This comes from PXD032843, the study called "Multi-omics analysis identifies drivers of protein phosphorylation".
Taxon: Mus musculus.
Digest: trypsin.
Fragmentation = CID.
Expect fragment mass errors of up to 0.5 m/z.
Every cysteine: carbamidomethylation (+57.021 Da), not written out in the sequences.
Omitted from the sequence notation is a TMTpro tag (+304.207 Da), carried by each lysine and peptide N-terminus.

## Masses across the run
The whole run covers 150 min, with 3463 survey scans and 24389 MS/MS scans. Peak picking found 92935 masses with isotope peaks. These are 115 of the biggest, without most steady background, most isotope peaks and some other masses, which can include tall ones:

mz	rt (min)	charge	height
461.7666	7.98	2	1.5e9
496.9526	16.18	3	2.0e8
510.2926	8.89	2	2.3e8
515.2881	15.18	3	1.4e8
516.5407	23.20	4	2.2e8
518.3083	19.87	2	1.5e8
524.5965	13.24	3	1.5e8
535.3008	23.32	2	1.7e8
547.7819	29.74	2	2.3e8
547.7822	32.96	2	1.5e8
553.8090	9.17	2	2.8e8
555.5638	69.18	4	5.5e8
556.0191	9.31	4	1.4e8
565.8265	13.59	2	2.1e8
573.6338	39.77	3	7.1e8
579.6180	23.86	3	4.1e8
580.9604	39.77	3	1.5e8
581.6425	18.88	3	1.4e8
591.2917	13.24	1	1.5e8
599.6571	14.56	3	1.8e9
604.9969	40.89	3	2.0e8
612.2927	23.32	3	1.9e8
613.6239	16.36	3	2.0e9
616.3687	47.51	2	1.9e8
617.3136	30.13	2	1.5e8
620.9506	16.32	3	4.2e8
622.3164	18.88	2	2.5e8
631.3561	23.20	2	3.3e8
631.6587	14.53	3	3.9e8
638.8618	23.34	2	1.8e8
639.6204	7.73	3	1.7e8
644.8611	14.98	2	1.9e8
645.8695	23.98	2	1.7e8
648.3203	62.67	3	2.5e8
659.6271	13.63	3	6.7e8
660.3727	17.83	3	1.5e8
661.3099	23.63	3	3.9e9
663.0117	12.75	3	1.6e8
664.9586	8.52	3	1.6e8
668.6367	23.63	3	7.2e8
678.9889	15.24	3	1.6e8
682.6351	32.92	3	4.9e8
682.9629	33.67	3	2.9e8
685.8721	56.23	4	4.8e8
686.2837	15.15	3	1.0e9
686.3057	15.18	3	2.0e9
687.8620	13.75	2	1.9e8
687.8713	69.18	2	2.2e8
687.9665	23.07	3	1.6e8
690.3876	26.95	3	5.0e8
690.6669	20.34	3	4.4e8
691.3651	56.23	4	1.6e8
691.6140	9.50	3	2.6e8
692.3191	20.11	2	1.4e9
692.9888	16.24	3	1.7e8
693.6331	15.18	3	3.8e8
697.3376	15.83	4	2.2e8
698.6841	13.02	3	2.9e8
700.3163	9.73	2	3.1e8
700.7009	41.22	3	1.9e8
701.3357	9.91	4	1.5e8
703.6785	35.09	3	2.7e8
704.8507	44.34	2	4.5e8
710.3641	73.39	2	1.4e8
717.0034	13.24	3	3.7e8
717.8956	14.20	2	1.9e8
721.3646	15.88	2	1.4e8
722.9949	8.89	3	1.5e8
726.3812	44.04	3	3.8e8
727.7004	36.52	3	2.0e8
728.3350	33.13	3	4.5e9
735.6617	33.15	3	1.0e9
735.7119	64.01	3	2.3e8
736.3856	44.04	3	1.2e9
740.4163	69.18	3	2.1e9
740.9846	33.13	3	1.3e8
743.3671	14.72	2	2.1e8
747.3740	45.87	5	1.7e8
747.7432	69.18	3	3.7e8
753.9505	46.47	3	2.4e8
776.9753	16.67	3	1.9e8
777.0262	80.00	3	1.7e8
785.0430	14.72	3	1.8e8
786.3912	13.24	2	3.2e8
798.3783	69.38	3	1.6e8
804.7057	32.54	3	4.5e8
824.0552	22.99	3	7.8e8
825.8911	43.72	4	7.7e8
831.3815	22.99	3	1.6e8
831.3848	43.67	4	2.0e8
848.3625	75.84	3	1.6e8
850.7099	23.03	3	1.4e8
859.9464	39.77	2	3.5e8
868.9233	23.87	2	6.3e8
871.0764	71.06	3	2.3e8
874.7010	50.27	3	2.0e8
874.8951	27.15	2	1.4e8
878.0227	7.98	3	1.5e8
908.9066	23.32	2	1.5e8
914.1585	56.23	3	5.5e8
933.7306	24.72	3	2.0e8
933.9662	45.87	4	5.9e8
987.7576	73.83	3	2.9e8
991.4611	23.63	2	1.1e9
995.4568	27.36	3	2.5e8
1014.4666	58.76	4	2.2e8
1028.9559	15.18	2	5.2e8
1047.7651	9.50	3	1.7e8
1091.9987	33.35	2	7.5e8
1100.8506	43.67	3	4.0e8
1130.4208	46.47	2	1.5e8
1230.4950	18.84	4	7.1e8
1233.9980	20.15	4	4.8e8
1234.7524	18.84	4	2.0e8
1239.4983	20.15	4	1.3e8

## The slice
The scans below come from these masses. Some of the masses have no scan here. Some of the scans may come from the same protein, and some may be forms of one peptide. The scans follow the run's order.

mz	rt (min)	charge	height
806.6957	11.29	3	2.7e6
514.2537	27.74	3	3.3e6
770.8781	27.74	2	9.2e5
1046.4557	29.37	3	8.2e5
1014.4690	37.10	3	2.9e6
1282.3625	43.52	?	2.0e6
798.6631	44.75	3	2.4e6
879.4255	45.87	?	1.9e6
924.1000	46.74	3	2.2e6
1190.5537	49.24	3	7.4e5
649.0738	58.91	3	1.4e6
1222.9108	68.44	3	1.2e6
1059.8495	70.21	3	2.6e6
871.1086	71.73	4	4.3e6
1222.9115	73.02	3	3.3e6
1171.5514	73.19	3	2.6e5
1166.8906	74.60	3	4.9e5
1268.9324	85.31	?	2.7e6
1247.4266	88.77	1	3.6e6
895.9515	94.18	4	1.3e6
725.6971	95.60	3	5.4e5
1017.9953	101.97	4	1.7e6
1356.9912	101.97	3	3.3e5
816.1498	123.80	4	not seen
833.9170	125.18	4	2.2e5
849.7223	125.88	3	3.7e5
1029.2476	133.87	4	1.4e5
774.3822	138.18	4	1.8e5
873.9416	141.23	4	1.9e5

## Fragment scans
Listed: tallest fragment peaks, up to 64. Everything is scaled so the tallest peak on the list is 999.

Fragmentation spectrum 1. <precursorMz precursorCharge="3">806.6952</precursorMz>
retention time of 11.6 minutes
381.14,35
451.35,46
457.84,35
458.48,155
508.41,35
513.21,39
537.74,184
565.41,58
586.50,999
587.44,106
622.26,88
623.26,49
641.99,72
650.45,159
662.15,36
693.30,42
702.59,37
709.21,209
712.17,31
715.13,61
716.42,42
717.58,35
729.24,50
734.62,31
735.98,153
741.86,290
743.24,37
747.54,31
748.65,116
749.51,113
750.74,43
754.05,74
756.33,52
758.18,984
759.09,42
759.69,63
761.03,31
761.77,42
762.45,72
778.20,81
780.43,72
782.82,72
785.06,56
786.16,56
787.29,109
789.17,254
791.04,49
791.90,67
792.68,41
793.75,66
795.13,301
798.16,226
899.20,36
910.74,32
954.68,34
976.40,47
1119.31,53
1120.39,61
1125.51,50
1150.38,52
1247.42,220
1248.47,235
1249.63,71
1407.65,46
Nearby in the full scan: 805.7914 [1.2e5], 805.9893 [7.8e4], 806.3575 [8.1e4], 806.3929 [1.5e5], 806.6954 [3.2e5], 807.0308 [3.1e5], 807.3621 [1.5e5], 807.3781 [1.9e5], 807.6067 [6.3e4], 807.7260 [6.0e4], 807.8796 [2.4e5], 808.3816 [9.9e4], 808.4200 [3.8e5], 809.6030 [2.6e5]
Peptide candidates:
1. SQS(ph)SDTEQPS(ph)PTSGGGK - 0.30
2. SQSS(ph)DTEQPS(ph)PTSGGGK - 0.25
3. S(ph)QSSDTEQPS(ph)PTSGGGK - 0.15
4. SQSS(ph)DTEQPSPT(ph)SGGGK - 0.05
5. something unlisted - 0.25
The doubt is over which residue is modified.
Fragment assignments (first sequence):
ion	m/z
y(9)(2+)	586.50
b(8)	1247.42
y(5)	709.21
y(8)(2+)	537.74
y(10)(2+)	650.45
y(4)	622.26
y(3)	565.41
b(7)	1119.31
y(8)-H3PO4	976.40
y(1)	451.35
y(12)-H3PO4(2+)	716.42
y(2)	508.41

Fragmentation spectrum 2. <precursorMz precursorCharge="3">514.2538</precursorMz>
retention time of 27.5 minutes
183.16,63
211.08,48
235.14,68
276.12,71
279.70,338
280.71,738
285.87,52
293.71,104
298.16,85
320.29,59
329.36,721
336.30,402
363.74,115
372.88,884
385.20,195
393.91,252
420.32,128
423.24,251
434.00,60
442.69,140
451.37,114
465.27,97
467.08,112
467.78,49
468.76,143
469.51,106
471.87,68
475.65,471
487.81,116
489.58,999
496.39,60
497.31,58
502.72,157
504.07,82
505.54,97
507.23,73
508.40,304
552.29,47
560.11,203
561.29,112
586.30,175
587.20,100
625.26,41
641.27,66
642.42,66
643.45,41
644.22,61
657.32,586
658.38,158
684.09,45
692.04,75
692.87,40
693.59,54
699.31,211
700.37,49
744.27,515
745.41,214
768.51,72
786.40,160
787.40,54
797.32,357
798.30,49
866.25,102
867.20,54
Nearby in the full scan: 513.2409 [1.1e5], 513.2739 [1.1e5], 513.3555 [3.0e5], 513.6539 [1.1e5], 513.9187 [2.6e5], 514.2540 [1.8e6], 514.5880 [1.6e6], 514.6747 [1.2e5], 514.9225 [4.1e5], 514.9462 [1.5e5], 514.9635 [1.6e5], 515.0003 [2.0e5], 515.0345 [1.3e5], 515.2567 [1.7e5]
Peptide candidates:
1. DS(ph)PISPHFTR - 0.98
Fragment assignments:
ion	m/z
y(6)(2+)	372.88
y(4)(2+) or y(7)-H2O(3+)	280.71
y(5)(2+)	329.36
y(5)	657.32
y(6)	744.27
b(4)	797.32
parent-H2O(3+)	508.40
b(5)-H3PO4(2+)	393.91
y(3)	423.24
y(6) iso1	745.41
b(4)-H3PO4	699.31
y(4) or b(7)(2+)	560.11
b(3)-H3PO4	586.30
b(5)-H3PO4	786.40
y(5) iso1	658.38
y(8)-H2O(2+)	468.76
b(5)(2+) or b(6)-H3PO4(2+)	442.69
b(1) or y(7)-H2O(2+)	420.32
y(6)-H2O(2+)	363.74
y(2)	276.12
b(5)-H3PO4 iso1	787.40
b(4)-H3PO4 iso1	700.37
b(4) iso1	798.30

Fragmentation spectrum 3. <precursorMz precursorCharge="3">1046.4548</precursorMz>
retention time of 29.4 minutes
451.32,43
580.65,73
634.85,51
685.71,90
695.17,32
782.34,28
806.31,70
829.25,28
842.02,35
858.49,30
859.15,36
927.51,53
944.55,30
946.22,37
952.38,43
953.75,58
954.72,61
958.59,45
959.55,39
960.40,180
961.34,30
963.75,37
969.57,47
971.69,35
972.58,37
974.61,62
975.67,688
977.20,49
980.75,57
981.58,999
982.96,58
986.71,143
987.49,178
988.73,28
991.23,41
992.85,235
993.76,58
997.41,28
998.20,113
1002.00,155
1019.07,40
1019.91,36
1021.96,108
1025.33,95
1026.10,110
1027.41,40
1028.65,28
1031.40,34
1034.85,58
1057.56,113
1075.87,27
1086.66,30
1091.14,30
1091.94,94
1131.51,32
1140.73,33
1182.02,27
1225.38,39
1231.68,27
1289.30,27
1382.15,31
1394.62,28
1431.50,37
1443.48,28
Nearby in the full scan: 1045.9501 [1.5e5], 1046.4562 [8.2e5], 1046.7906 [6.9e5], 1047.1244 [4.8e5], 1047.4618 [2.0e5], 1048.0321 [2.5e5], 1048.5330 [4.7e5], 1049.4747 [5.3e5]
Peptide candidates:
1. ASS(ph)IDS(ph)ASNTELQTHDM(ox)SSDEK - 0.40
2. AS(ph)SIDS(ph)ASNTELQTHDM(ox)SSDEK - 0.30
3. something unlisted - 0.30
The doubt is over which residue is modified.
Fragment assignments (first sequence):
ion	m/z
y(15)(2+)	1021.96
b(6)	1025.33
y(17)-H3PO4(2+)	1091.94
y(9)(2+)	685.71
b(6)-H3PO4	927.51
y(1)	451.32
y(17)(2+)	1140.73
y(7)	1131.51
b(5)	858.49
y(4)	782.34

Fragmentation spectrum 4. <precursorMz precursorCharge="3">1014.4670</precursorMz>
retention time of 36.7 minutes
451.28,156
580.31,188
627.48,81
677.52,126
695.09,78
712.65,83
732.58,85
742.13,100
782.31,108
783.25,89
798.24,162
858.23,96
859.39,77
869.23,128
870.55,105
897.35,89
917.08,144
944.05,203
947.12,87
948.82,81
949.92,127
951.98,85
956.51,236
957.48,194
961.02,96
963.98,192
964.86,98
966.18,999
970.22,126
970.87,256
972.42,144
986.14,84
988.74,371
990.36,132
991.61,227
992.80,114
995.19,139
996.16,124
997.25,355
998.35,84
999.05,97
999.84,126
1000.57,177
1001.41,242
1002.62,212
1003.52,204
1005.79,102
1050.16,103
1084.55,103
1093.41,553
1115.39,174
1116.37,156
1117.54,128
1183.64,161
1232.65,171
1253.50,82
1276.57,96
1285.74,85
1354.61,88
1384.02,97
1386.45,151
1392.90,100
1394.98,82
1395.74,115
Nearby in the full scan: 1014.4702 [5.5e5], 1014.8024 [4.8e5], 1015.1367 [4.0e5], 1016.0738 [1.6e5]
Peptide candidates:
1. ASS(ph)IDSASNTELQTHDMSSDEK - 0.40
2. AS(ph)SIDSASNTELQTHDMSSDEK - 0.40
3. ASSIDS(ph)ASNTELQTHDMSSDEK - 0.10
The doubt is over which residue is modified.
Fragment assignments (first sequence):
ion	m/z
b(15)(2+)	963.98
y(2)	580.31
y(6)	1000.57
y(7)	1115.39
y(11)(2+)	798.24
y(1)	451.28
y(7) iso1	1116.37
b(16)-H3PO4(2+)	972.42
y(5)	869.23
y(14)(2+)	970.22
y(4)	782.31
b(5)	858.23
y(3)	695.09

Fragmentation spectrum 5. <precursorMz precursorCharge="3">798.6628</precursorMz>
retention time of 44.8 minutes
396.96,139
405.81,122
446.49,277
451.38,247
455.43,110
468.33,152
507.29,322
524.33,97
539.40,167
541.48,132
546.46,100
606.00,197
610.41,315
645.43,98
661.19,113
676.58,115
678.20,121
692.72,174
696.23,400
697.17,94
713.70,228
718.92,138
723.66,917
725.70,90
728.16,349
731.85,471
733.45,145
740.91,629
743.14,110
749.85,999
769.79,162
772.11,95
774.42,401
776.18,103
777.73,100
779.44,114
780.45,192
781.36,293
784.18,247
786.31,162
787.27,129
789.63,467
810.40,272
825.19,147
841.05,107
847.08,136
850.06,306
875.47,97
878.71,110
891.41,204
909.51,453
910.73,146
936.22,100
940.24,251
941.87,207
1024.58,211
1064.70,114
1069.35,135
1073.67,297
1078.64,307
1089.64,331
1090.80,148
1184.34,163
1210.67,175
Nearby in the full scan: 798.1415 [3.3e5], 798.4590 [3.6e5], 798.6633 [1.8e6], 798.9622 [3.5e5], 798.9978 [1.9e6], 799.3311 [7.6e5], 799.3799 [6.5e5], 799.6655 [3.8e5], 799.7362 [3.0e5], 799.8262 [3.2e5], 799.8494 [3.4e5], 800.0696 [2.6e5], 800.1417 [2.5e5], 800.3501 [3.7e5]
Peptide candidates:
1. YAALSVDGEDEDEGDDCTE - 0.99
Fragment assignments:
ion	m/z
b(6)	909.51
y(6)	696.23
b(11)(2+)	728.16
b(3)	610.41
b(13)(2+)	850.06
b(17)(2+)	1073.67
b(5)	810.40
y(8)	940.24
b(7)	1024.58
b(9)(2+)	606.00
b(9)	1210.67
b(2)	539.40
y(10)	1184.34
b(1)	468.33
y(7)	825.19
y(9)	1069.35
y(6)-H2O	678.20
b(14)(2+)	878.71
b(13)-H2O(2+)	841.05
b(15)(2+)	936.22
y(6) iso1	697.17

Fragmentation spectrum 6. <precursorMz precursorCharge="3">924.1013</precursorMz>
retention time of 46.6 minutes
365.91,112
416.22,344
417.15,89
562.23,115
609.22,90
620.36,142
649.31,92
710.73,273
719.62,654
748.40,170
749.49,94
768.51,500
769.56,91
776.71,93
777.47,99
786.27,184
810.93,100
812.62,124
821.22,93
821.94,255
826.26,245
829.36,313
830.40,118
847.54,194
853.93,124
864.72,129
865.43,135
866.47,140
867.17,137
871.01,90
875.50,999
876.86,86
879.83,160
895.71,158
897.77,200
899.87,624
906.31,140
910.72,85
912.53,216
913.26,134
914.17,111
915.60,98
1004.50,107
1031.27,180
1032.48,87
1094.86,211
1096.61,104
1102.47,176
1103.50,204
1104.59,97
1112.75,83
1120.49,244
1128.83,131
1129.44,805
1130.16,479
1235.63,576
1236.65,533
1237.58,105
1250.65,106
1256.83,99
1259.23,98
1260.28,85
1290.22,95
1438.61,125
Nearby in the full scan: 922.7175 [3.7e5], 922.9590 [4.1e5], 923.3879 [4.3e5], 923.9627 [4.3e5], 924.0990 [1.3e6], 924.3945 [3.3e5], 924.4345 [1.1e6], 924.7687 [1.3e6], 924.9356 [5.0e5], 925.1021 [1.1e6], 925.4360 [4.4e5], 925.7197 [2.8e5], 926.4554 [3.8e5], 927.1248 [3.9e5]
Peptide candidates:
1. SAVSVVSSVDPTHASDTGGES(ph)PGSR - 0.98
Fragment assignments:
ion	m/z
y(17)(2+)	875.50
y(11)	1129.44
y(14)(2+)	719.62
b(10)	1235.63
b(10) iso1	1236.65
y(15)(2+)	768.51
y(4)	416.22
y(9)-H3PO4	829.36
b(14)(2+)	821.94
y(8)	826.26
b(9)	1120.49
b(6)	847.54
y(12)-H3PO4	1102.47
b(5)	748.40
y(13)-H3PO4(2+)	620.36
b(15)(2+)	865.43
y(14)	1438.61
b(14)-H2O(2+)	812.62
y(9)-H3PO4 iso1	830.40
b(3)	562.23
b(5) iso1	749.49
b(4)	649.31
y(4) iso1	417.15

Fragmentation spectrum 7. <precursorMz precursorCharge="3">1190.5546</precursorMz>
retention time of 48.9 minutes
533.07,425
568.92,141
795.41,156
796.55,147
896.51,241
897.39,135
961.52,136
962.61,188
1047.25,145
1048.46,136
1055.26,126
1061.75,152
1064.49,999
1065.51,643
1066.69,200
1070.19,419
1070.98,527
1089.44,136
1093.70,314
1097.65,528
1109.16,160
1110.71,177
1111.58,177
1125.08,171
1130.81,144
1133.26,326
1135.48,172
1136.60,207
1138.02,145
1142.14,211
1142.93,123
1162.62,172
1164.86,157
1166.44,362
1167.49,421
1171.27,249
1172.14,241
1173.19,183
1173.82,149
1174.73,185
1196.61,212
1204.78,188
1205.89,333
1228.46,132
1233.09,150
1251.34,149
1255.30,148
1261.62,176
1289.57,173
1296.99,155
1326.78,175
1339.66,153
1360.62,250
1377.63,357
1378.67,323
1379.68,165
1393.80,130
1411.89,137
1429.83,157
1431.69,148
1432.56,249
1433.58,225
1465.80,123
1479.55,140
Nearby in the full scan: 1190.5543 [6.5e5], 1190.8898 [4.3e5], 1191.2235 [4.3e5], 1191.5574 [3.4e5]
Peptide candidates:
1. ATNLAGETESVSDCADNVS(ph)EAPATSEQK - 0.70
2. ATNLAGETESVS(ph)DCADNVSEAPATSEQK - 0.10
3. something unlisted - 0.20
The doubt is over which residue is modified.
Fragment assignments (first sequence):
ion	m/z
y(7)	1064.49
y(7) iso1	1065.51
y(7)(2+)	533.07
b(18)(2+)	1070.19
b(11)	1377.63
b(11) iso1	1378.67
b(11)-NH3 or y(22)-H2O(2+)	1360.62
y(11)-H3PO4	1432.56
y(5)	896.51
b(21)-H3PO4(2+)	1204.78
b(10)-NH3	1261.62
y(8)	1135.48
y(4)	795.41
y(10) or b(25)(2+)	1431.69
b(7)	961.52
y(5) iso1	897.39

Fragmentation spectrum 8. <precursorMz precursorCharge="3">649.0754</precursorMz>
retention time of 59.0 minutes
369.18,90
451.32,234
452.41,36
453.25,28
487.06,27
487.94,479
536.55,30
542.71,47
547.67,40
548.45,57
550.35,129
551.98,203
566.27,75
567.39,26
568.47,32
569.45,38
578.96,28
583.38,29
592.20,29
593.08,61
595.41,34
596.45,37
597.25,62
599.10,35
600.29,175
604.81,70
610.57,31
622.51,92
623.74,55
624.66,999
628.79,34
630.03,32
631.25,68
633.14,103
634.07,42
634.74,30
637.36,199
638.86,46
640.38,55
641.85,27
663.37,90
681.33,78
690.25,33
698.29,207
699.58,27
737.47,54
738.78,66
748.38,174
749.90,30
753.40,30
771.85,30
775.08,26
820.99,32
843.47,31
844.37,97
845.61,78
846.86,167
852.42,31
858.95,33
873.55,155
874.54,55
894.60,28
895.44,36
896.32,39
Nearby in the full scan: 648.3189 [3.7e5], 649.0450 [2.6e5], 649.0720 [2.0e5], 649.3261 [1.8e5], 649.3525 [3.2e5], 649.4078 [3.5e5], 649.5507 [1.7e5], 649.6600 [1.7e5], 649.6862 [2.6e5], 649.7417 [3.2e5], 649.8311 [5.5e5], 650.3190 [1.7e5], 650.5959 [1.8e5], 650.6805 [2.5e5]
Peptide candidates:
1. KPAS(ph)PLIVK - 0.95
Fragment assignments:
ion	m/z
b(4)-H3PO4(2+)	487.94
y(1)	451.32
b(7)(2+)	698.29
b(8)(2+)	748.38
y(5)	873.55
y(2)	550.35
b(1)(2+)	369.18
y(3)	663.37
b(6)-H3PO4(2+)	593.08
y(5) iso1	874.54
b(1)	737.47
y(1) iso1	452.41

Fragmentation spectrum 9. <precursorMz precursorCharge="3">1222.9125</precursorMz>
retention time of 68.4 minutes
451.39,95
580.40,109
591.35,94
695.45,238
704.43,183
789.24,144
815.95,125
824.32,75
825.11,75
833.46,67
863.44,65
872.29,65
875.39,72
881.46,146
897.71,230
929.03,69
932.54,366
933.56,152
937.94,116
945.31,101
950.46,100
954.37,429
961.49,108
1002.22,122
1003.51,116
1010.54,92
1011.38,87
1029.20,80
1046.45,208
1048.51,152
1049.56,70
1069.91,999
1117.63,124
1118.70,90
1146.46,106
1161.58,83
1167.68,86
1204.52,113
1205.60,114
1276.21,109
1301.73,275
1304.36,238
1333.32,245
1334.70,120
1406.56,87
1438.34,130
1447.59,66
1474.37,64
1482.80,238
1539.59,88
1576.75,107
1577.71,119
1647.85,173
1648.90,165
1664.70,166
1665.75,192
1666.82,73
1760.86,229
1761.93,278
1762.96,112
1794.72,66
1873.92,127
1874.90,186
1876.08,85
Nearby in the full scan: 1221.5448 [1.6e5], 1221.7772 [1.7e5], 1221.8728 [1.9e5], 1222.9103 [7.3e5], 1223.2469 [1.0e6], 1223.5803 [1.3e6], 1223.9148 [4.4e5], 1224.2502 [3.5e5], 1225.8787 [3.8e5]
Peptide candidates:
1. SQALGNQNSENEALLEGDDDTLS(ph)SVDEK - 0.70
2. SQALGNQNSENEALLEGDDDTLSS(ph)VDEK - 0.30
The doubt is over which residue is modified.
Fragment assignments (first sequence):
ion	m/z
y(14)(2+)	954.37
b(14) iso1	1761.93
y(3)	695.45
b(14)	1760.86
y(16)(2+)	1046.45
y(12) iso1	1665.75
b(4)	704.43
b(13)	1647.85
y(12)	1664.70
b(13) iso1	1648.90
y(6)	1048.51
y(5)	881.46
b(15)	1873.92
b(8)	1117.63
b(16)(2+)	1002.22
b(12) iso1	1577.71
b(15)(2+)	937.94
b(7)	1003.51
b(9)	1204.52
y(2)	580.40
y(15)-H3PO4(2+)	961.49
b(12)	1576.75
y(6)-H3PO4	950.46
y(1)	451.39
b(3)	591.35
y(15)(2+)	1010.54
b(8) iso1	1118.70
y(18)(2+)	1167.68
y(7)	1161.58
b(6)	875.39
y(6) iso1	1049.56
b(11)	1447.59
y(5)-H2O	863.44

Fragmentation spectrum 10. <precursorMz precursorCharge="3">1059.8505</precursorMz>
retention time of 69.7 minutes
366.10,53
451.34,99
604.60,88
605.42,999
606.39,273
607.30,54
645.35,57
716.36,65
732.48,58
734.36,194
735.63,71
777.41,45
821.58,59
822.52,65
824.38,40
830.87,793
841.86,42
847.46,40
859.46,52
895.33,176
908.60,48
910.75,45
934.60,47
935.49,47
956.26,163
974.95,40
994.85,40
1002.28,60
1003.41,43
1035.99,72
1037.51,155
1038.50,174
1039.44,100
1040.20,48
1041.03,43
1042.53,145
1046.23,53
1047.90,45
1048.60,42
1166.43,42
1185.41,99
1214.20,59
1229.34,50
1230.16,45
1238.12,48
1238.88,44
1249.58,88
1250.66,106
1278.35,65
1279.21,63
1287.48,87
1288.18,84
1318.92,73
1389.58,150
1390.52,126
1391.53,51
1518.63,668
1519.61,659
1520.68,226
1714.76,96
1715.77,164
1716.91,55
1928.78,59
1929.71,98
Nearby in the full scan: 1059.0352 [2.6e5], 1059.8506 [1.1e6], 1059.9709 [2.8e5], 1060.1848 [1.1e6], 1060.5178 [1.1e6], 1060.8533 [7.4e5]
Peptide candidates:
1. DDLETS(ph)SDAAEPVTINSNSLEPGK - 0.45
2. DDLETSS(ph)DAAEPVTINSNSLEPGK - 0.25
3. DDLET(ph)SSDAAEPVTINSNSLEPGK - 0.25
The doubt is over which residue is modified.
Fragment assignments (first sequence):
ion	m/z
y(3)	605.42
y(13)(2+)	830.87
b(11)	1518.63
b(11) iso1	1519.61
y(3) iso1	606.39
y(4)	734.36
y(14)(2+)	895.33
b(10)	1389.58
b(10) iso1	1390.52
y(1)	451.34
b(13)	1714.76
y(9)	1249.58
b(21)(2+)	1287.48
y(4)-H2O	716.36
b(15)	1928.78
y(13)-H2O(2+)	821.58
y(11)(2+)	732.48
b(14)-H3PO4(2+)	859.46
b(14)(2+)	908.60
b(21)-H3PO4(2+)	1238.12
y(6)	934.60
b(4)	777.41
y(7)	1048.60
y(5)	847.46

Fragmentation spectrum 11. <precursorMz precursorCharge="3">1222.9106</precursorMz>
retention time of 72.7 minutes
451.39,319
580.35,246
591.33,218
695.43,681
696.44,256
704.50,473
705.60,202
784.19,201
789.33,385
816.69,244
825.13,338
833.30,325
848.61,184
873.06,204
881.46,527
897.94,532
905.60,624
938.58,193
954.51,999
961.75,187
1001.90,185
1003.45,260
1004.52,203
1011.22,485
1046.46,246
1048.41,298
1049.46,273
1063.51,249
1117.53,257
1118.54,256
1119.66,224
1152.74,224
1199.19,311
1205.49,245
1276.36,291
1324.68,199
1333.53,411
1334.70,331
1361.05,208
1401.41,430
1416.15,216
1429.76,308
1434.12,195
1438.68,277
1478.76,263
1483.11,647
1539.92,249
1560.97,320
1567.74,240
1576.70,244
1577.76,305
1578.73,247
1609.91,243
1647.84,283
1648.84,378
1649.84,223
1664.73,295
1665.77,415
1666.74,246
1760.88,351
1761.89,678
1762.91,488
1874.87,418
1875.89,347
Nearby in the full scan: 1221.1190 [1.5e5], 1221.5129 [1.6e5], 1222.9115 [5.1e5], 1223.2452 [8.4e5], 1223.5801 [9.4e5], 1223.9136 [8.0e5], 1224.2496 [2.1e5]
Peptide candidates:
1. SQALGNQNSENEALLEGDDDTLS(ph)SVDEK - 0.80
2. SQALGNQNSENEALLEGDDDTLSS(ph)VDEK - 0.15
3. SQALGNQNSENEALLEGDDDT(ph)LSSVDEK - 0.05
The doubt is over which residue is modified.
Fragment assignments (first sequence):
ion	m/z
y(3)	695.43
y(5)	881.46
b(4)	704.50
b(14)	1760.88
y(1)	451.39
b(11)-H2O	1429.76
y(6)	1048.41
y(12)	1664.73
b(13)	1647.84
b(7)	1003.45
b(8)	1117.53
y(3) iso1	696.44
y(2)	580.35
y(16)(2+)	1046.46
b(12)	1576.70
b(3)	591.33
b(7) iso1	1004.52
b(4) iso1	705.60
y(12)-H3PO4(2+)	784.19
y(15)-H3PO4(2+)	961.75
y(13)-H3PO4(2+)	848.61

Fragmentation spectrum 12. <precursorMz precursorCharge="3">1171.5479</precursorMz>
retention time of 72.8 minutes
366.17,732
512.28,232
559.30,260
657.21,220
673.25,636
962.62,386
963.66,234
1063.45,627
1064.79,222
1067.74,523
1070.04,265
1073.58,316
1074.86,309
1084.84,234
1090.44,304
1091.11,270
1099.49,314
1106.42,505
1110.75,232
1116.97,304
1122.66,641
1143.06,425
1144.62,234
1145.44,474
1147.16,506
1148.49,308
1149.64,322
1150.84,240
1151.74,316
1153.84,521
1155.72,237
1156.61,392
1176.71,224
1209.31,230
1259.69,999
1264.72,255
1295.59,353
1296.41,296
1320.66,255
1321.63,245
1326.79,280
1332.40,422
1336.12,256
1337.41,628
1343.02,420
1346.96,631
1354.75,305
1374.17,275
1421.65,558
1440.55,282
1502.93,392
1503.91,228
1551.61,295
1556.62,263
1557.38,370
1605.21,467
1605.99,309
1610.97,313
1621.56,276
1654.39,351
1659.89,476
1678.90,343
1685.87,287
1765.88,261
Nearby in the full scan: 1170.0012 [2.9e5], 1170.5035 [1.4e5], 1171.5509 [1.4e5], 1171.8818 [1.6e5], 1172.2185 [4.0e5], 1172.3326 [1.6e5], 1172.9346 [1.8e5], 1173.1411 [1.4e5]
Peptide candidates:
1. S(ph)SFDSSTAENHSLSGSLTGSLTGSTLSSASPR - 0.35
2. SS(ph)FDSSTAENHSLSGSLTGSLTGSTLSSASPR - 0.25
3. SSFDS(ph)STAENHSLSGSLTGSLTGSTLSSASPR - 0.15
4. SSFDSS(ph)TAENHSLSGSLTGSLTGSTLSSASPR - 0.10
5. something unlisted - 0.15
The doubt is over which residue is modified.
Fragment assignments (first sequence):
ion	m/z
y(26)(2+)	1259.69
y(28)(2+)	1346.96
y(11)	1063.45
y(15)	1421.65
y(10)	962.62
y(18)	1678.90
y(19)	1765.88
b(2)	559.30
y(14)	1320.66
y(14) iso1	1321.63
y(10) iso1	963.66
y(25)(2+)	1209.31
y(12) or b(21)-H3PO4(2+)	1176.71

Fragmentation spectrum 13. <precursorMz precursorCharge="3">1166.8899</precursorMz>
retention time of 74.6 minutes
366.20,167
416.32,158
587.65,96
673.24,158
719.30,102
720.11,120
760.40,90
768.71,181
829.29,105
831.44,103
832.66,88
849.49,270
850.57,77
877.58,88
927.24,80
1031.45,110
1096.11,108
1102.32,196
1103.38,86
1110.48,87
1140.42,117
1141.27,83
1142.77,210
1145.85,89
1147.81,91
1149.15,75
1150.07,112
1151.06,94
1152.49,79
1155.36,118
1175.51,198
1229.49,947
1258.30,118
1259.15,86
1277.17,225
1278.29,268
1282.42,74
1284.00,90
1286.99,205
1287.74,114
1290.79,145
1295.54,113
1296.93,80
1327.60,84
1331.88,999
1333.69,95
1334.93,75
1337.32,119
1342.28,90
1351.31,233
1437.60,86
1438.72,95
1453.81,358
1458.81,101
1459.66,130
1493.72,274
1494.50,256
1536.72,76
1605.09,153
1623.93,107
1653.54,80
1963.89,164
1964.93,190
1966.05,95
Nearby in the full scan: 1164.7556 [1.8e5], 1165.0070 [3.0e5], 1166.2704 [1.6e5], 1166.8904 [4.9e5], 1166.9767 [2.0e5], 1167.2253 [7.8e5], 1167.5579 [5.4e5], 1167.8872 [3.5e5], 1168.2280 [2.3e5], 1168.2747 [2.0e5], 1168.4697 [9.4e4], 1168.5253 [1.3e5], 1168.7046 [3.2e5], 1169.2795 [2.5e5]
Against scan 6, this peptide measures about 728.37 Da heavier. Shared peaks include scan 6's y(4) and y(14). Moved by the same mass, divided by the ion's charge: that scan's b(3) to 1290.79 (b(11) here), b(10) to 1963.89 (b(18) here), b(15)(2+) to 1229.49 (b(23)(2+) here).
Peptide candidates:
1. ALTTSAPSSAVSVVSSVDPTHASDTGGES(ph)PGSR - 0.75
2. ALTTSAPSSAVSVVSSVDPTHASDT(ph)GGESPGSR - 0.10
3. something unlisted - 0.15
The doubt is over which residue is modified.
Fragment assignments (first sequence):
ion	m/z
b(23)(2+)	1229.49
b(29)-H3PO4(2+)	1493.72
b(6)	849.49
y(26)(2+)	1277.17
b(24)(2+)	1286.99
y(12)-H3PO4	1102.32
b(18) iso1	1964.93
b(18)	1963.89
y(4)	416.32
b(11)	1290.79
b(25)(2+) or y(13)	1337.32
b(21)(2+)	1150.07
y(11)-H3PO4 or b(19)(2+)	1031.45
y(22)-H2O(2+)	1096.11
y(9)-H3PO4	829.29
b(6)-H2O	831.44
b(28)(2+) or b(13)-H2O	1458.81
y(14)	1438.72
b(5)-H2O	760.40
y(15)-H3PO4	1437.60
y(12)-H3PO4 iso1	1103.38
y(9)	927.24
b(6) iso1	850.57

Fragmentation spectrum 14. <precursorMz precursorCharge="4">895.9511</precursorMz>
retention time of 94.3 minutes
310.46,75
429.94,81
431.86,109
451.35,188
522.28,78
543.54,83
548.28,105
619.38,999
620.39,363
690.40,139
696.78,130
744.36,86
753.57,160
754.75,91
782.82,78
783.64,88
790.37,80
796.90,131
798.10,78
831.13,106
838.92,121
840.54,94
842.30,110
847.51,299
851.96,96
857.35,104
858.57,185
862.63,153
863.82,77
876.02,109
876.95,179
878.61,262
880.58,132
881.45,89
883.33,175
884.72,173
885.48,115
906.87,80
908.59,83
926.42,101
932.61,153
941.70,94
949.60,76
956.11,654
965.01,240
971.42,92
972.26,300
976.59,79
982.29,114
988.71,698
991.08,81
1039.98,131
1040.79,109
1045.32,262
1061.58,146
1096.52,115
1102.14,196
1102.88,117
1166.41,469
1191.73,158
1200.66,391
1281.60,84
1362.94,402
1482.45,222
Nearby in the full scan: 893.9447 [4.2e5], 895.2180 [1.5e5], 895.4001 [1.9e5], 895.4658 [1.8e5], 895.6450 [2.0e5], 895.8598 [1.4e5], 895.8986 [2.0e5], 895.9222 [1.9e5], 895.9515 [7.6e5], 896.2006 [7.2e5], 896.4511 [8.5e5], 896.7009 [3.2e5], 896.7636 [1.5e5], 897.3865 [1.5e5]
Peptide candidates:
1. LSVGEQPDVAHDPYEFLQS(ph)PEPAAPAK - 0.90
Fragment assignments:
ion	m/z
y(3)	619.38
y(3) iso1	620.39
b(16)(2+)	1045.32
y(1)	451.35
y(6)	858.57
y(4)	690.40
y(6)-H2O	840.54
b(15)(2+)	971.42
y(10)-H3PO4	1281.60
y(6)(2+)	429.94
b(5)	790.37
b(14)(2+)	906.87
y(2)	522.28
y(3)(2+)	310.46

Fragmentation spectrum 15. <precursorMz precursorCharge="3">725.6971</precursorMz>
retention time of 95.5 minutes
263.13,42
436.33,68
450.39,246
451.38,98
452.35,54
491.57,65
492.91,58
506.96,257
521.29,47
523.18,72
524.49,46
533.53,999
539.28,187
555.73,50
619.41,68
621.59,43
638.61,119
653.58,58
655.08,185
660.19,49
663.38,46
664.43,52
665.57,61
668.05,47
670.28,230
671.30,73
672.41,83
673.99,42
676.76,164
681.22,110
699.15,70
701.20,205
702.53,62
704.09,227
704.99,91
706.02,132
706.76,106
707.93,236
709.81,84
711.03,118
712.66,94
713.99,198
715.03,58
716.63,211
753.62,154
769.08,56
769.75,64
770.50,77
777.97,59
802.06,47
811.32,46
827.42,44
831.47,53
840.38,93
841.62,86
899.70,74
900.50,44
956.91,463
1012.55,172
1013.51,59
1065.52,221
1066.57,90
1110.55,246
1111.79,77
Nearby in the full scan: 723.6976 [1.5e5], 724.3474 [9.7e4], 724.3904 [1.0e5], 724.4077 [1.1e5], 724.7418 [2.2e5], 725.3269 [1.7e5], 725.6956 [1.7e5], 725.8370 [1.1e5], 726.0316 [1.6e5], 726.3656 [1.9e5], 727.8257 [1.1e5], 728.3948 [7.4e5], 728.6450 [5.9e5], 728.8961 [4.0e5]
Peptide candidates:
1. FSPPS(ph)PLPQAVFSSSSR - 0.90
2. FS(ph)PPSPLPQAVFSSSSR - 0.05
The doubt is over which residue is modified.
Fragment assignments (first sequence):
ion	m/z
y(10)(2+)	533.53
b(7)	1110.55
y(6)	670.28
b(10)(2+)	704.09
y(10)	1065.52
b(2)	539.28
b(10)-H3PO4(2+)	655.08
b(7)-H3PO4	1012.55
b(11)(2+)	753.62
y(12)(2+)	638.61
y(8)	840.38
y(10) iso1	1066.57
y(6) iso1	671.30
y(5)	523.18
y(4)	436.33
b(12)-H3PO4(2+)	777.97
b(7)-H3PO4 iso1	1013.51
b(2)-H2O	521.29

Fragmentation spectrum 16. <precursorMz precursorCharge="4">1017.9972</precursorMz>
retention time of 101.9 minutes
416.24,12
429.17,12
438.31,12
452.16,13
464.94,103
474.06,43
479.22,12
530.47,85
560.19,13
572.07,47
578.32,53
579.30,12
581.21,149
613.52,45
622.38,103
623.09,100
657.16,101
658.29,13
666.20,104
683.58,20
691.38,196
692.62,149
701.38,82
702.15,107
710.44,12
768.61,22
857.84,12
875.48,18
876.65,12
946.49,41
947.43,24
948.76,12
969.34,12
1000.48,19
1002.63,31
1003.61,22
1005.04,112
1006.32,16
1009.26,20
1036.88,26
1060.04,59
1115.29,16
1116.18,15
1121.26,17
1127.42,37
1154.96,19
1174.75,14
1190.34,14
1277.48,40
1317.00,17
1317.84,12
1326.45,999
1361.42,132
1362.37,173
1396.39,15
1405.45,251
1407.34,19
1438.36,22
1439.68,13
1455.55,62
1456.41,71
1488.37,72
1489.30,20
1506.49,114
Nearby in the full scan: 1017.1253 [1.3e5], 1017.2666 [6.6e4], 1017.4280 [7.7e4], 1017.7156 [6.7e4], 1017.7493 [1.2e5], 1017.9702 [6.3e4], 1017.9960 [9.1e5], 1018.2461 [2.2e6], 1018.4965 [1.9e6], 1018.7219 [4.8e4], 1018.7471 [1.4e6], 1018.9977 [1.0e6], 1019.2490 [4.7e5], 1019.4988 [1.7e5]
Peptide candidates:
1. SSVLPSALTTSAPSSAVSVVSSVDPTHASDTGGES(ph)PGSR - 0.40
2. SSVLPSALT(ph)TSAPSSAVSVVSSVDPTHASDTGGESPGSR - 0.05
3. SSVLPSALTTSAPSSAVSVVS(ph)SVDPTHASDTGGESPGSR - 0.05
4. SSVLPSALTTSAPSSAVSVVSS(ph)VDPTHASDTGGESPGSR - 0.05
5. something unlisted - 0.45
The doubt is over which residue is modified.
Fragment assignments (first sequence):
ion	m/z
b(4)	691.38
y(28)(2+)	1361.42
y(21)-H2O(3+)	702.15
b(8)(2+)	530.47
y(30)(2+)	1455.55
b(3)	578.32
b(7)	946.49
y(26)(2+)	1277.48
b(7) iso1	947.43
y(14)	1438.36
y(15)(2+)	768.61
b(3) iso1	579.30

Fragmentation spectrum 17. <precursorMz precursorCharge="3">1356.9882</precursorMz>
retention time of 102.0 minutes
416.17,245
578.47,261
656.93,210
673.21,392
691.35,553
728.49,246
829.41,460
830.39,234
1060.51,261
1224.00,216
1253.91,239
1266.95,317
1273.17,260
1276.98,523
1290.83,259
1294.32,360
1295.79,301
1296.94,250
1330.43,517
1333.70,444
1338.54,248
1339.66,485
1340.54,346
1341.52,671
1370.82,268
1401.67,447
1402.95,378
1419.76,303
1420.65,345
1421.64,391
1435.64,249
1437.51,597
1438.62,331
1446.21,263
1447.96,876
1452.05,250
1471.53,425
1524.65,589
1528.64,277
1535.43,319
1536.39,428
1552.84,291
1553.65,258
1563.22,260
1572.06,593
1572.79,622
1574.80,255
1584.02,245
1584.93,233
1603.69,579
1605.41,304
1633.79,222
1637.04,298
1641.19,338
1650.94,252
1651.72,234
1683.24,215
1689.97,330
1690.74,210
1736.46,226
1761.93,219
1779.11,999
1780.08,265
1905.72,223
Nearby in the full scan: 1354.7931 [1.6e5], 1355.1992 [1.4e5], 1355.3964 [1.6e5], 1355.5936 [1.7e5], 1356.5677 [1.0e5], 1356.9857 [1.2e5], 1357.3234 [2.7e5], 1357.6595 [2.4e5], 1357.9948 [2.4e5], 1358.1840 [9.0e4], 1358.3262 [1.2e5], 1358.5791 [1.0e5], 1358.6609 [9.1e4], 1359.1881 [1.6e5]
Peptide candidates:
1. SSVLPSALTTSAPSSAVSVVSSVDPTHASDTGGES(ph)PGSR - 0.65
2. something unlisted - 0.35
Fragment assignments:
ion	m/z
y(15)-H3PO4	1437.51
b(30)(2+)	1572.06
b(14)	1603.69
b(4)	691.35
y(26)(2+)	1276.98
y(9)-H3PO4	829.41
b(12)-H2O	1401.67
y(34)(2+)	1641.19
y(35)(2+)	1689.97
y(15)	1535.43
b(12)	1419.76
y(30)-H2O(2+)	1446.21
b(3)	578.47
b(30)-H2O(2+) or b(30)-NH3(2+)	1563.22
b(32)(2+)	1650.94
b(27)(2+)	1435.64
y(4)	416.17
y(9)-H3PO4 iso1	830.39
y(19)-H2O	1905.72
b(16)	1761.93

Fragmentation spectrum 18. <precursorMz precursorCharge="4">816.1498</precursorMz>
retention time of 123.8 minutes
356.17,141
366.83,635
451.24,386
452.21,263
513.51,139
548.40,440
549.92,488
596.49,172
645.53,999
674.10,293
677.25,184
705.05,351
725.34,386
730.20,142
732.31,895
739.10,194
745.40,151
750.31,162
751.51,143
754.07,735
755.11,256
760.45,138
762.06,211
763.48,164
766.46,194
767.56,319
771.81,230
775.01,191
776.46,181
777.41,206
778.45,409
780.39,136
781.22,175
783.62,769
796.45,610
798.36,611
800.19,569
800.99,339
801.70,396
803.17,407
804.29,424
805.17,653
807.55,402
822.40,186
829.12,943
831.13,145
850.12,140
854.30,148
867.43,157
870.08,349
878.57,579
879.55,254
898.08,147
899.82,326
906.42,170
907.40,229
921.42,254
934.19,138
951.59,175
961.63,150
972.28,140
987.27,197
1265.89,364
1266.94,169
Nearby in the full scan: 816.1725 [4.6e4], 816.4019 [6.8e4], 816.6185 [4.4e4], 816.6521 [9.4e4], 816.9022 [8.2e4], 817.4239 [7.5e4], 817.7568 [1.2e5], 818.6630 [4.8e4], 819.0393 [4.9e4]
Peptide candidates:
1. FPSWVTFEDNEVGCPS(ph)PPVPSPK - 0.98
Fragment assignments:
ion	m/z
y(9)(2+)	645.53
b(11)(2+)	829.12
y(4)	732.31
y(11)(2+)	754.07
y(4)(2+)	366.83
b(12)(2+)	878.57
y(2)	548.40
y(12)(2+)	803.17
y(1)	451.24
y(10)(2+)	725.34
b(19)(2+)	1265.89
y(11)-H3PO4(2+)	705.05
b(5)	921.42
b(13)(2+)	907.40
b(14)(2+)	987.27
b(4)	822.40
b(13)-H2O(2+)	898.08
y(7)(2+)	513.51

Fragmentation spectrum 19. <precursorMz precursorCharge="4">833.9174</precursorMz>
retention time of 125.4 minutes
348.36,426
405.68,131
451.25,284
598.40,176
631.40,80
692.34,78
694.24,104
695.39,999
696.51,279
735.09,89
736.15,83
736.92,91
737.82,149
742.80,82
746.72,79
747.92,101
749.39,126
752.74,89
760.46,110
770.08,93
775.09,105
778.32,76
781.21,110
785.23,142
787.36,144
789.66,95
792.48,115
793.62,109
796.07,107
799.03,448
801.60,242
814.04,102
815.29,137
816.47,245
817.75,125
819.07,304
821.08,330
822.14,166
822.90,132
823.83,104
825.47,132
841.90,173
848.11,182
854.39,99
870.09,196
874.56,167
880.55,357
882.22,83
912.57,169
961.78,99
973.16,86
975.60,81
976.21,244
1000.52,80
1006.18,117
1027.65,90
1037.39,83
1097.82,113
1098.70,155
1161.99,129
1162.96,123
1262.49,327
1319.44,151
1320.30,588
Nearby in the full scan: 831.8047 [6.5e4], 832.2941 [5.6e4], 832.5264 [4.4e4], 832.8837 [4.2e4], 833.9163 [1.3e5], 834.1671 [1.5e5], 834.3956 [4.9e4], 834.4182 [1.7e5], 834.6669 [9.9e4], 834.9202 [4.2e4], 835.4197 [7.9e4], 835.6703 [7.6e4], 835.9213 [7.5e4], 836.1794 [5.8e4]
Peptide candidates:
1. ALLFSNNS(ph)QELHPDPFQAEDPFK - 0.50
2. ALLFS(ph)NNSQELHPDPFQAEDPFK - 0.40
The doubt is over which residue is modified.
Fragment assignments (first sequence):
ion	m/z
y(3)	695.39
a(1) or y(3)(2+)	348.36
b(12)-H3PO4(2+)	821.08
b(19)(2+)	1262.49
y(1)	451.25
y(3) iso1	696.51
b(14)(2+)	976.21
b(11)(2+)	801.60
b(12)(2+)	870.09
y(2)	598.40
b(21)-H3PO4(2+) or b(20)(2+)	1319.44
b(17)(2+)	1161.99
b(4)	749.39
b(11)-H2O(2+) or y(4)-H2O	792.48
b(15)-H3PO4(2+)	975.60
y(9)(2+)	692.34

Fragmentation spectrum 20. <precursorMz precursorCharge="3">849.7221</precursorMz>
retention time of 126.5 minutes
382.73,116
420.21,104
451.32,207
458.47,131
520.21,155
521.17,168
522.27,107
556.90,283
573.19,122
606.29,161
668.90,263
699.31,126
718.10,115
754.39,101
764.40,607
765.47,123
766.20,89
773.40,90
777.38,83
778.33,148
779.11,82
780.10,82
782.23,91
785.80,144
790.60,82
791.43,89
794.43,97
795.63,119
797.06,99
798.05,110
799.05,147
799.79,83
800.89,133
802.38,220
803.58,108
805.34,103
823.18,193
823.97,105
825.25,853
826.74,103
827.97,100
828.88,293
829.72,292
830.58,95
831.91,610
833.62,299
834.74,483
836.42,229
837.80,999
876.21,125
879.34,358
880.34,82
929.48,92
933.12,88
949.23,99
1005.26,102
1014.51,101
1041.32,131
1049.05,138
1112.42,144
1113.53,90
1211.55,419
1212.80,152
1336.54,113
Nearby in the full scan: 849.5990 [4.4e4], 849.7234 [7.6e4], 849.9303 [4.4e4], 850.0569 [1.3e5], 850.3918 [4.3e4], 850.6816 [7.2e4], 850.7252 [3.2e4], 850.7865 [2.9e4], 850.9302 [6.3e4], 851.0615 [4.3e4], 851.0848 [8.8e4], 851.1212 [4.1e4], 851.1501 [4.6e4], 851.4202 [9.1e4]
Peptide candidates:
1. DPLS(ph)PFAVGGDDLDPFGCQR - 0.90
Fragment assignments:
ion	m/z
y(6)	764.40
b(13)(2+)	834.74
b(8)	1211.55
y(7)	879.34
y(12)(2+)	668.90
y(4)	520.21
b(12)(2+)	778.33
b(7)	1112.42
b(13)-H3PO4(2+)	785.80
b(4)-H3PO4	699.31
y(6) iso1	765.47
y(6)(2+)	382.73
y(12)	1336.54
b(1)	420.21
b(7)-H3PO4 or b(16)(2+)	1014.51
b(7) iso1	1113.53
y(7) iso1	880.34

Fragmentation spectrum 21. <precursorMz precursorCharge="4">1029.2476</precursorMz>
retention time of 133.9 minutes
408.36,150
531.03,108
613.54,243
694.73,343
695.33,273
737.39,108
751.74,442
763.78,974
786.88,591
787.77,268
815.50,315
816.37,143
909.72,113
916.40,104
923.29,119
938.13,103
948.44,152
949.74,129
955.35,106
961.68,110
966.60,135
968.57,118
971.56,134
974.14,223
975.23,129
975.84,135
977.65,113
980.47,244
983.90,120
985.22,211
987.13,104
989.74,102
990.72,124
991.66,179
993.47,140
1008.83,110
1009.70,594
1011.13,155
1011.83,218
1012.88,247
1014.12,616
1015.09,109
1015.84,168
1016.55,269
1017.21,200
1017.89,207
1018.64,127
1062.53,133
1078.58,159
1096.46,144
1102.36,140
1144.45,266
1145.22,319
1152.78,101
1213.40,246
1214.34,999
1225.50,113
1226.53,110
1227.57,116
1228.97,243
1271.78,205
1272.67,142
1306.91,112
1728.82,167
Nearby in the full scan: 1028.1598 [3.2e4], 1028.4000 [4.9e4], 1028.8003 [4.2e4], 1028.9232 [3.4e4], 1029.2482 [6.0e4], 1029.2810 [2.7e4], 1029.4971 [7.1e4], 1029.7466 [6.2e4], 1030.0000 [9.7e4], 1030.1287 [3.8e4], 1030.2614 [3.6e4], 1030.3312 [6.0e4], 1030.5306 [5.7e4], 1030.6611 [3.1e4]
Peptide candidates:
1. IMNQASEFYLASS(ph)PPSGSFMDDSAMHIPPGLK - 0.60
2. IMNQASEFYLAS(ph)SPPSGSFMDDSAMHIPPGLK - 0.10
3. IMNQASEFYLASSPPSGSFMDDS(ph)AMHIPPGLK - 0.05
4. something unlisted - 0.25
The doubt is over which residue is modified.
Fragment assignments (first sequence):
ion	m/z
y(19)(3+)	763.78
b(11)(2+) or y(20)-H3PO4(3+)	786.88
y(5)	815.50
y(19)(2+)	1144.45
y(21)(2+)	1271.78
b(13)-H3PO4	1728.82
b(7)	1078.58
y(5)(2+)	408.36
y(18)(2+)	1096.46
y(5) iso1	816.37
y(23)(3+)	909.72
b(8)	1225.50

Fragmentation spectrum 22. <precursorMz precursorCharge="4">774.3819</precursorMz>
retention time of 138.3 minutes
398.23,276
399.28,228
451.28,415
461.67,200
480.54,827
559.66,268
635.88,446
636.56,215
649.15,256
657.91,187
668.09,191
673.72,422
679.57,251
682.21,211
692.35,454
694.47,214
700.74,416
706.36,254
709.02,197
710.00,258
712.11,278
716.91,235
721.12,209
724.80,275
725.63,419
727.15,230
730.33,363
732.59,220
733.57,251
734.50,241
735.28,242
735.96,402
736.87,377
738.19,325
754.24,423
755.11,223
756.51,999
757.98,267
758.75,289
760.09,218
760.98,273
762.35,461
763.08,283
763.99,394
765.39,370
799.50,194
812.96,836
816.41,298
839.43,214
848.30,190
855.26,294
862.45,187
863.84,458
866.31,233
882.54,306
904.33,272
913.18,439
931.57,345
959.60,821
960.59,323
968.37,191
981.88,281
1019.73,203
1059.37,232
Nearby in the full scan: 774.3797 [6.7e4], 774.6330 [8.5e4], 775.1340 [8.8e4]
Peptide candidates:
1. SVSCS(ph)DLTENFAEPTLPGLYLLQR - 0.40
2. SVS(ph)CSDLTENFAEPTLPGLYLLQR - 0.30
3. S(ph)VSCSDLTENFAEPTLPGLYLLQR - 0.15
4. something unlisted - 0.15
The doubt is over which residue is modified.
Fragment assignments (first sequence):
ion	m/z
y(8)	959.60
b(13)-H3PO4(2+)	863.84
y(5)	692.35
b(13)(2+)	913.18
y(12)(2+)	700.74
y(13)(2+)	735.96
b(4)	738.19
y(8) iso1	960.59
y(3)-H2O	398.23
y(15)(2+)	866.31
b(16)-H3PO4(2+)	1019.73
b(12)-H3PO4(2+)	799.50
b(12)(2+)	848.30
y(7)	862.45

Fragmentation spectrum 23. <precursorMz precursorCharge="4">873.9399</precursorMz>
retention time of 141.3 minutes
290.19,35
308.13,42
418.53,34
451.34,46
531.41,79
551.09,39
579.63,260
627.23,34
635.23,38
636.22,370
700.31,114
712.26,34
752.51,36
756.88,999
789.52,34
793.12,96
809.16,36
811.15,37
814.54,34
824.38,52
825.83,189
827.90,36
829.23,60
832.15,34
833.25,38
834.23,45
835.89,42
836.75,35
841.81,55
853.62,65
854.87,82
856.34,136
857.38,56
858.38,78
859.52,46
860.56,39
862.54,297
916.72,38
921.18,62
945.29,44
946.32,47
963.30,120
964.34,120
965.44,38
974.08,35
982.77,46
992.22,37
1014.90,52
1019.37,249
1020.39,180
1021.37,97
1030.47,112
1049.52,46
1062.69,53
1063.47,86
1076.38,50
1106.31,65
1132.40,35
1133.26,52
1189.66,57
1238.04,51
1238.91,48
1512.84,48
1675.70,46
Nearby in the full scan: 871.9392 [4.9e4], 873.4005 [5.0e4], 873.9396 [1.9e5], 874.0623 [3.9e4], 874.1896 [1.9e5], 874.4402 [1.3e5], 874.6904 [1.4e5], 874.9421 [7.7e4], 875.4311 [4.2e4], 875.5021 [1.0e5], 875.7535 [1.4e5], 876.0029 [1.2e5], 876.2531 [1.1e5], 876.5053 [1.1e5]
Peptide candidates:
1. IIPTLEEGLQLPS(ph)PTATSQLPLESDAVEC - 0.45
2. IIPTLEEGLQLPSPTATS(ph)QLPLESDAVEC - 0.05
3. something unlisted - 0.50
The doubt is over which residue is modified.
Fragment assignments (first sequence):
ion	m/z
b(11)(2+)	756.88
b(9)(2+)	636.22
b(8)(2+)	579.63
y(9)	1019.37
y(9) iso1	1020.39
b(10)(2+)	700.31
b(2)	531.41
y(2)	308.13
y(7)	809.16
b(16)-H3PO4(2+)	974.08
y(2)-H2O	290.19

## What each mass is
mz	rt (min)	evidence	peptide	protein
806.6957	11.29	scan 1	SQS(ph)SDTEQPS(ph)PTSGGGK (only a guess)	Eif4b, if the peptide is right
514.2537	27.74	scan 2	DS(ph)PISPHFTR	Lrba
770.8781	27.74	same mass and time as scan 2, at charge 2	DS(ph)PISPHFTR	Lrba
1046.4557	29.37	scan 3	ASS(ph)IDS(ph)ASNTELQTHDM(ox)SSDEK (only a guess)	Lrba, if the peptide is right
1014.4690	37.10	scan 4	ASS(ph)IDSASNTELQTHDMSSDEK (site uncertain)	Lrba
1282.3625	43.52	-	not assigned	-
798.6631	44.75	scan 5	YAALSVDGEDEDEGDDCTE	Eif4b
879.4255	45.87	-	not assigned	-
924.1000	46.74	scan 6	SAVSVVSSVDPTHASDTGGES(ph)PGSR	Lrba
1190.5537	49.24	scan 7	ATNLAGETESVSDCADNVS(ph)EAPATSEQK (uncertain)	Lrba, if the peptide is right
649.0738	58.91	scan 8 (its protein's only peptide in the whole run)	KPAS(ph)PLIVK	Gprin3 (rests on one peptide)
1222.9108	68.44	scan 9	SQALGNQNSENEALLEGDDDTLS(ph)SVDEK (site uncertain)	Lrba
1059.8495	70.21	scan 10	DDLETS(ph)SDAAEPVTINSNSLEPGK (site uncertain)	Lrba
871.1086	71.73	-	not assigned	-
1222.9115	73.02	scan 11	SQALGNQNSENEALLEGDDDTLS(ph)SVDEK (site uncertain)	Lrba
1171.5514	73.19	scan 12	S(ph)SFDSSTAENHSLSGSLTGSLTGSTLSSASPR (site uncertain)	Prkaa2
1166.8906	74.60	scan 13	ALTTSAPSSAVSVVSSVDPTHASDTGGES(ph)PGSR (site uncertain)	Lrba
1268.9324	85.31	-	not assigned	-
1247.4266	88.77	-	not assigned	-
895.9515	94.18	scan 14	LSVGEQPDVAHDPYEFLQS(ph)PEPAAPAK	Brd9
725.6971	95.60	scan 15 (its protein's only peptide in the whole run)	FSPPS(ph)PLPQAVFSSSSR (site uncertain)	Tead3 (rests on one peptide)
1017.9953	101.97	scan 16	SSVLPSALTTSAPSSAVSVVSSVDPTHASDTGGES(ph)PGSR (only a guess)	Lrba, if the peptide is right
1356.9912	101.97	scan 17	SSVLPSALTTSAPSSAVSVVSSVDPTHASDTGGES(ph)PGSR (uncertain)	Lrba, if the peptide is right
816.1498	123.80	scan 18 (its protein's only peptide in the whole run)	FPSWVTFEDNEVGCPS(ph)PPVPSPK	Ston2 (rests on one peptide)
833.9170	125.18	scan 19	ALLFSNNS(ph)QELHPDPFQAEDPFK (site uncertain)	Eps15l1
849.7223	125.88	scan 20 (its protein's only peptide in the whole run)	DPLS(ph)PFAVGGDDLDPFGCQR	Psmf1 (rests on one peptide)
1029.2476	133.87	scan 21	IMNQASEFYLASS(ph)PPSGSFMDDSAMHIPPGLK (uncertain)	Prkaa2, if the peptide is right
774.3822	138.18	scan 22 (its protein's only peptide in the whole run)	SVSCS(ph)DLTENFAEPTLPGLYLLQR (site uncertain)	Bltp2 (rests on one peptide)
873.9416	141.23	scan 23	IIPTLEEGLQLPS(ph)PTATSQLPLESDAVEC (only a guess)	Hnrnpk, if the peptide is right

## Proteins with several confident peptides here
- Scans 2, 4, 6, 9, 10, 11 and 13: 6 peptides of Lipopolysaccharide-responsive and beige-like anchor protein (Lrba, Q9ESE1). These scans cover residues 978-987, 998-1019, 1044-1067, 1742-1774 and 2035-2062 of its 2856 residues. Scans 3, 7, 16 and 17 may belong here too.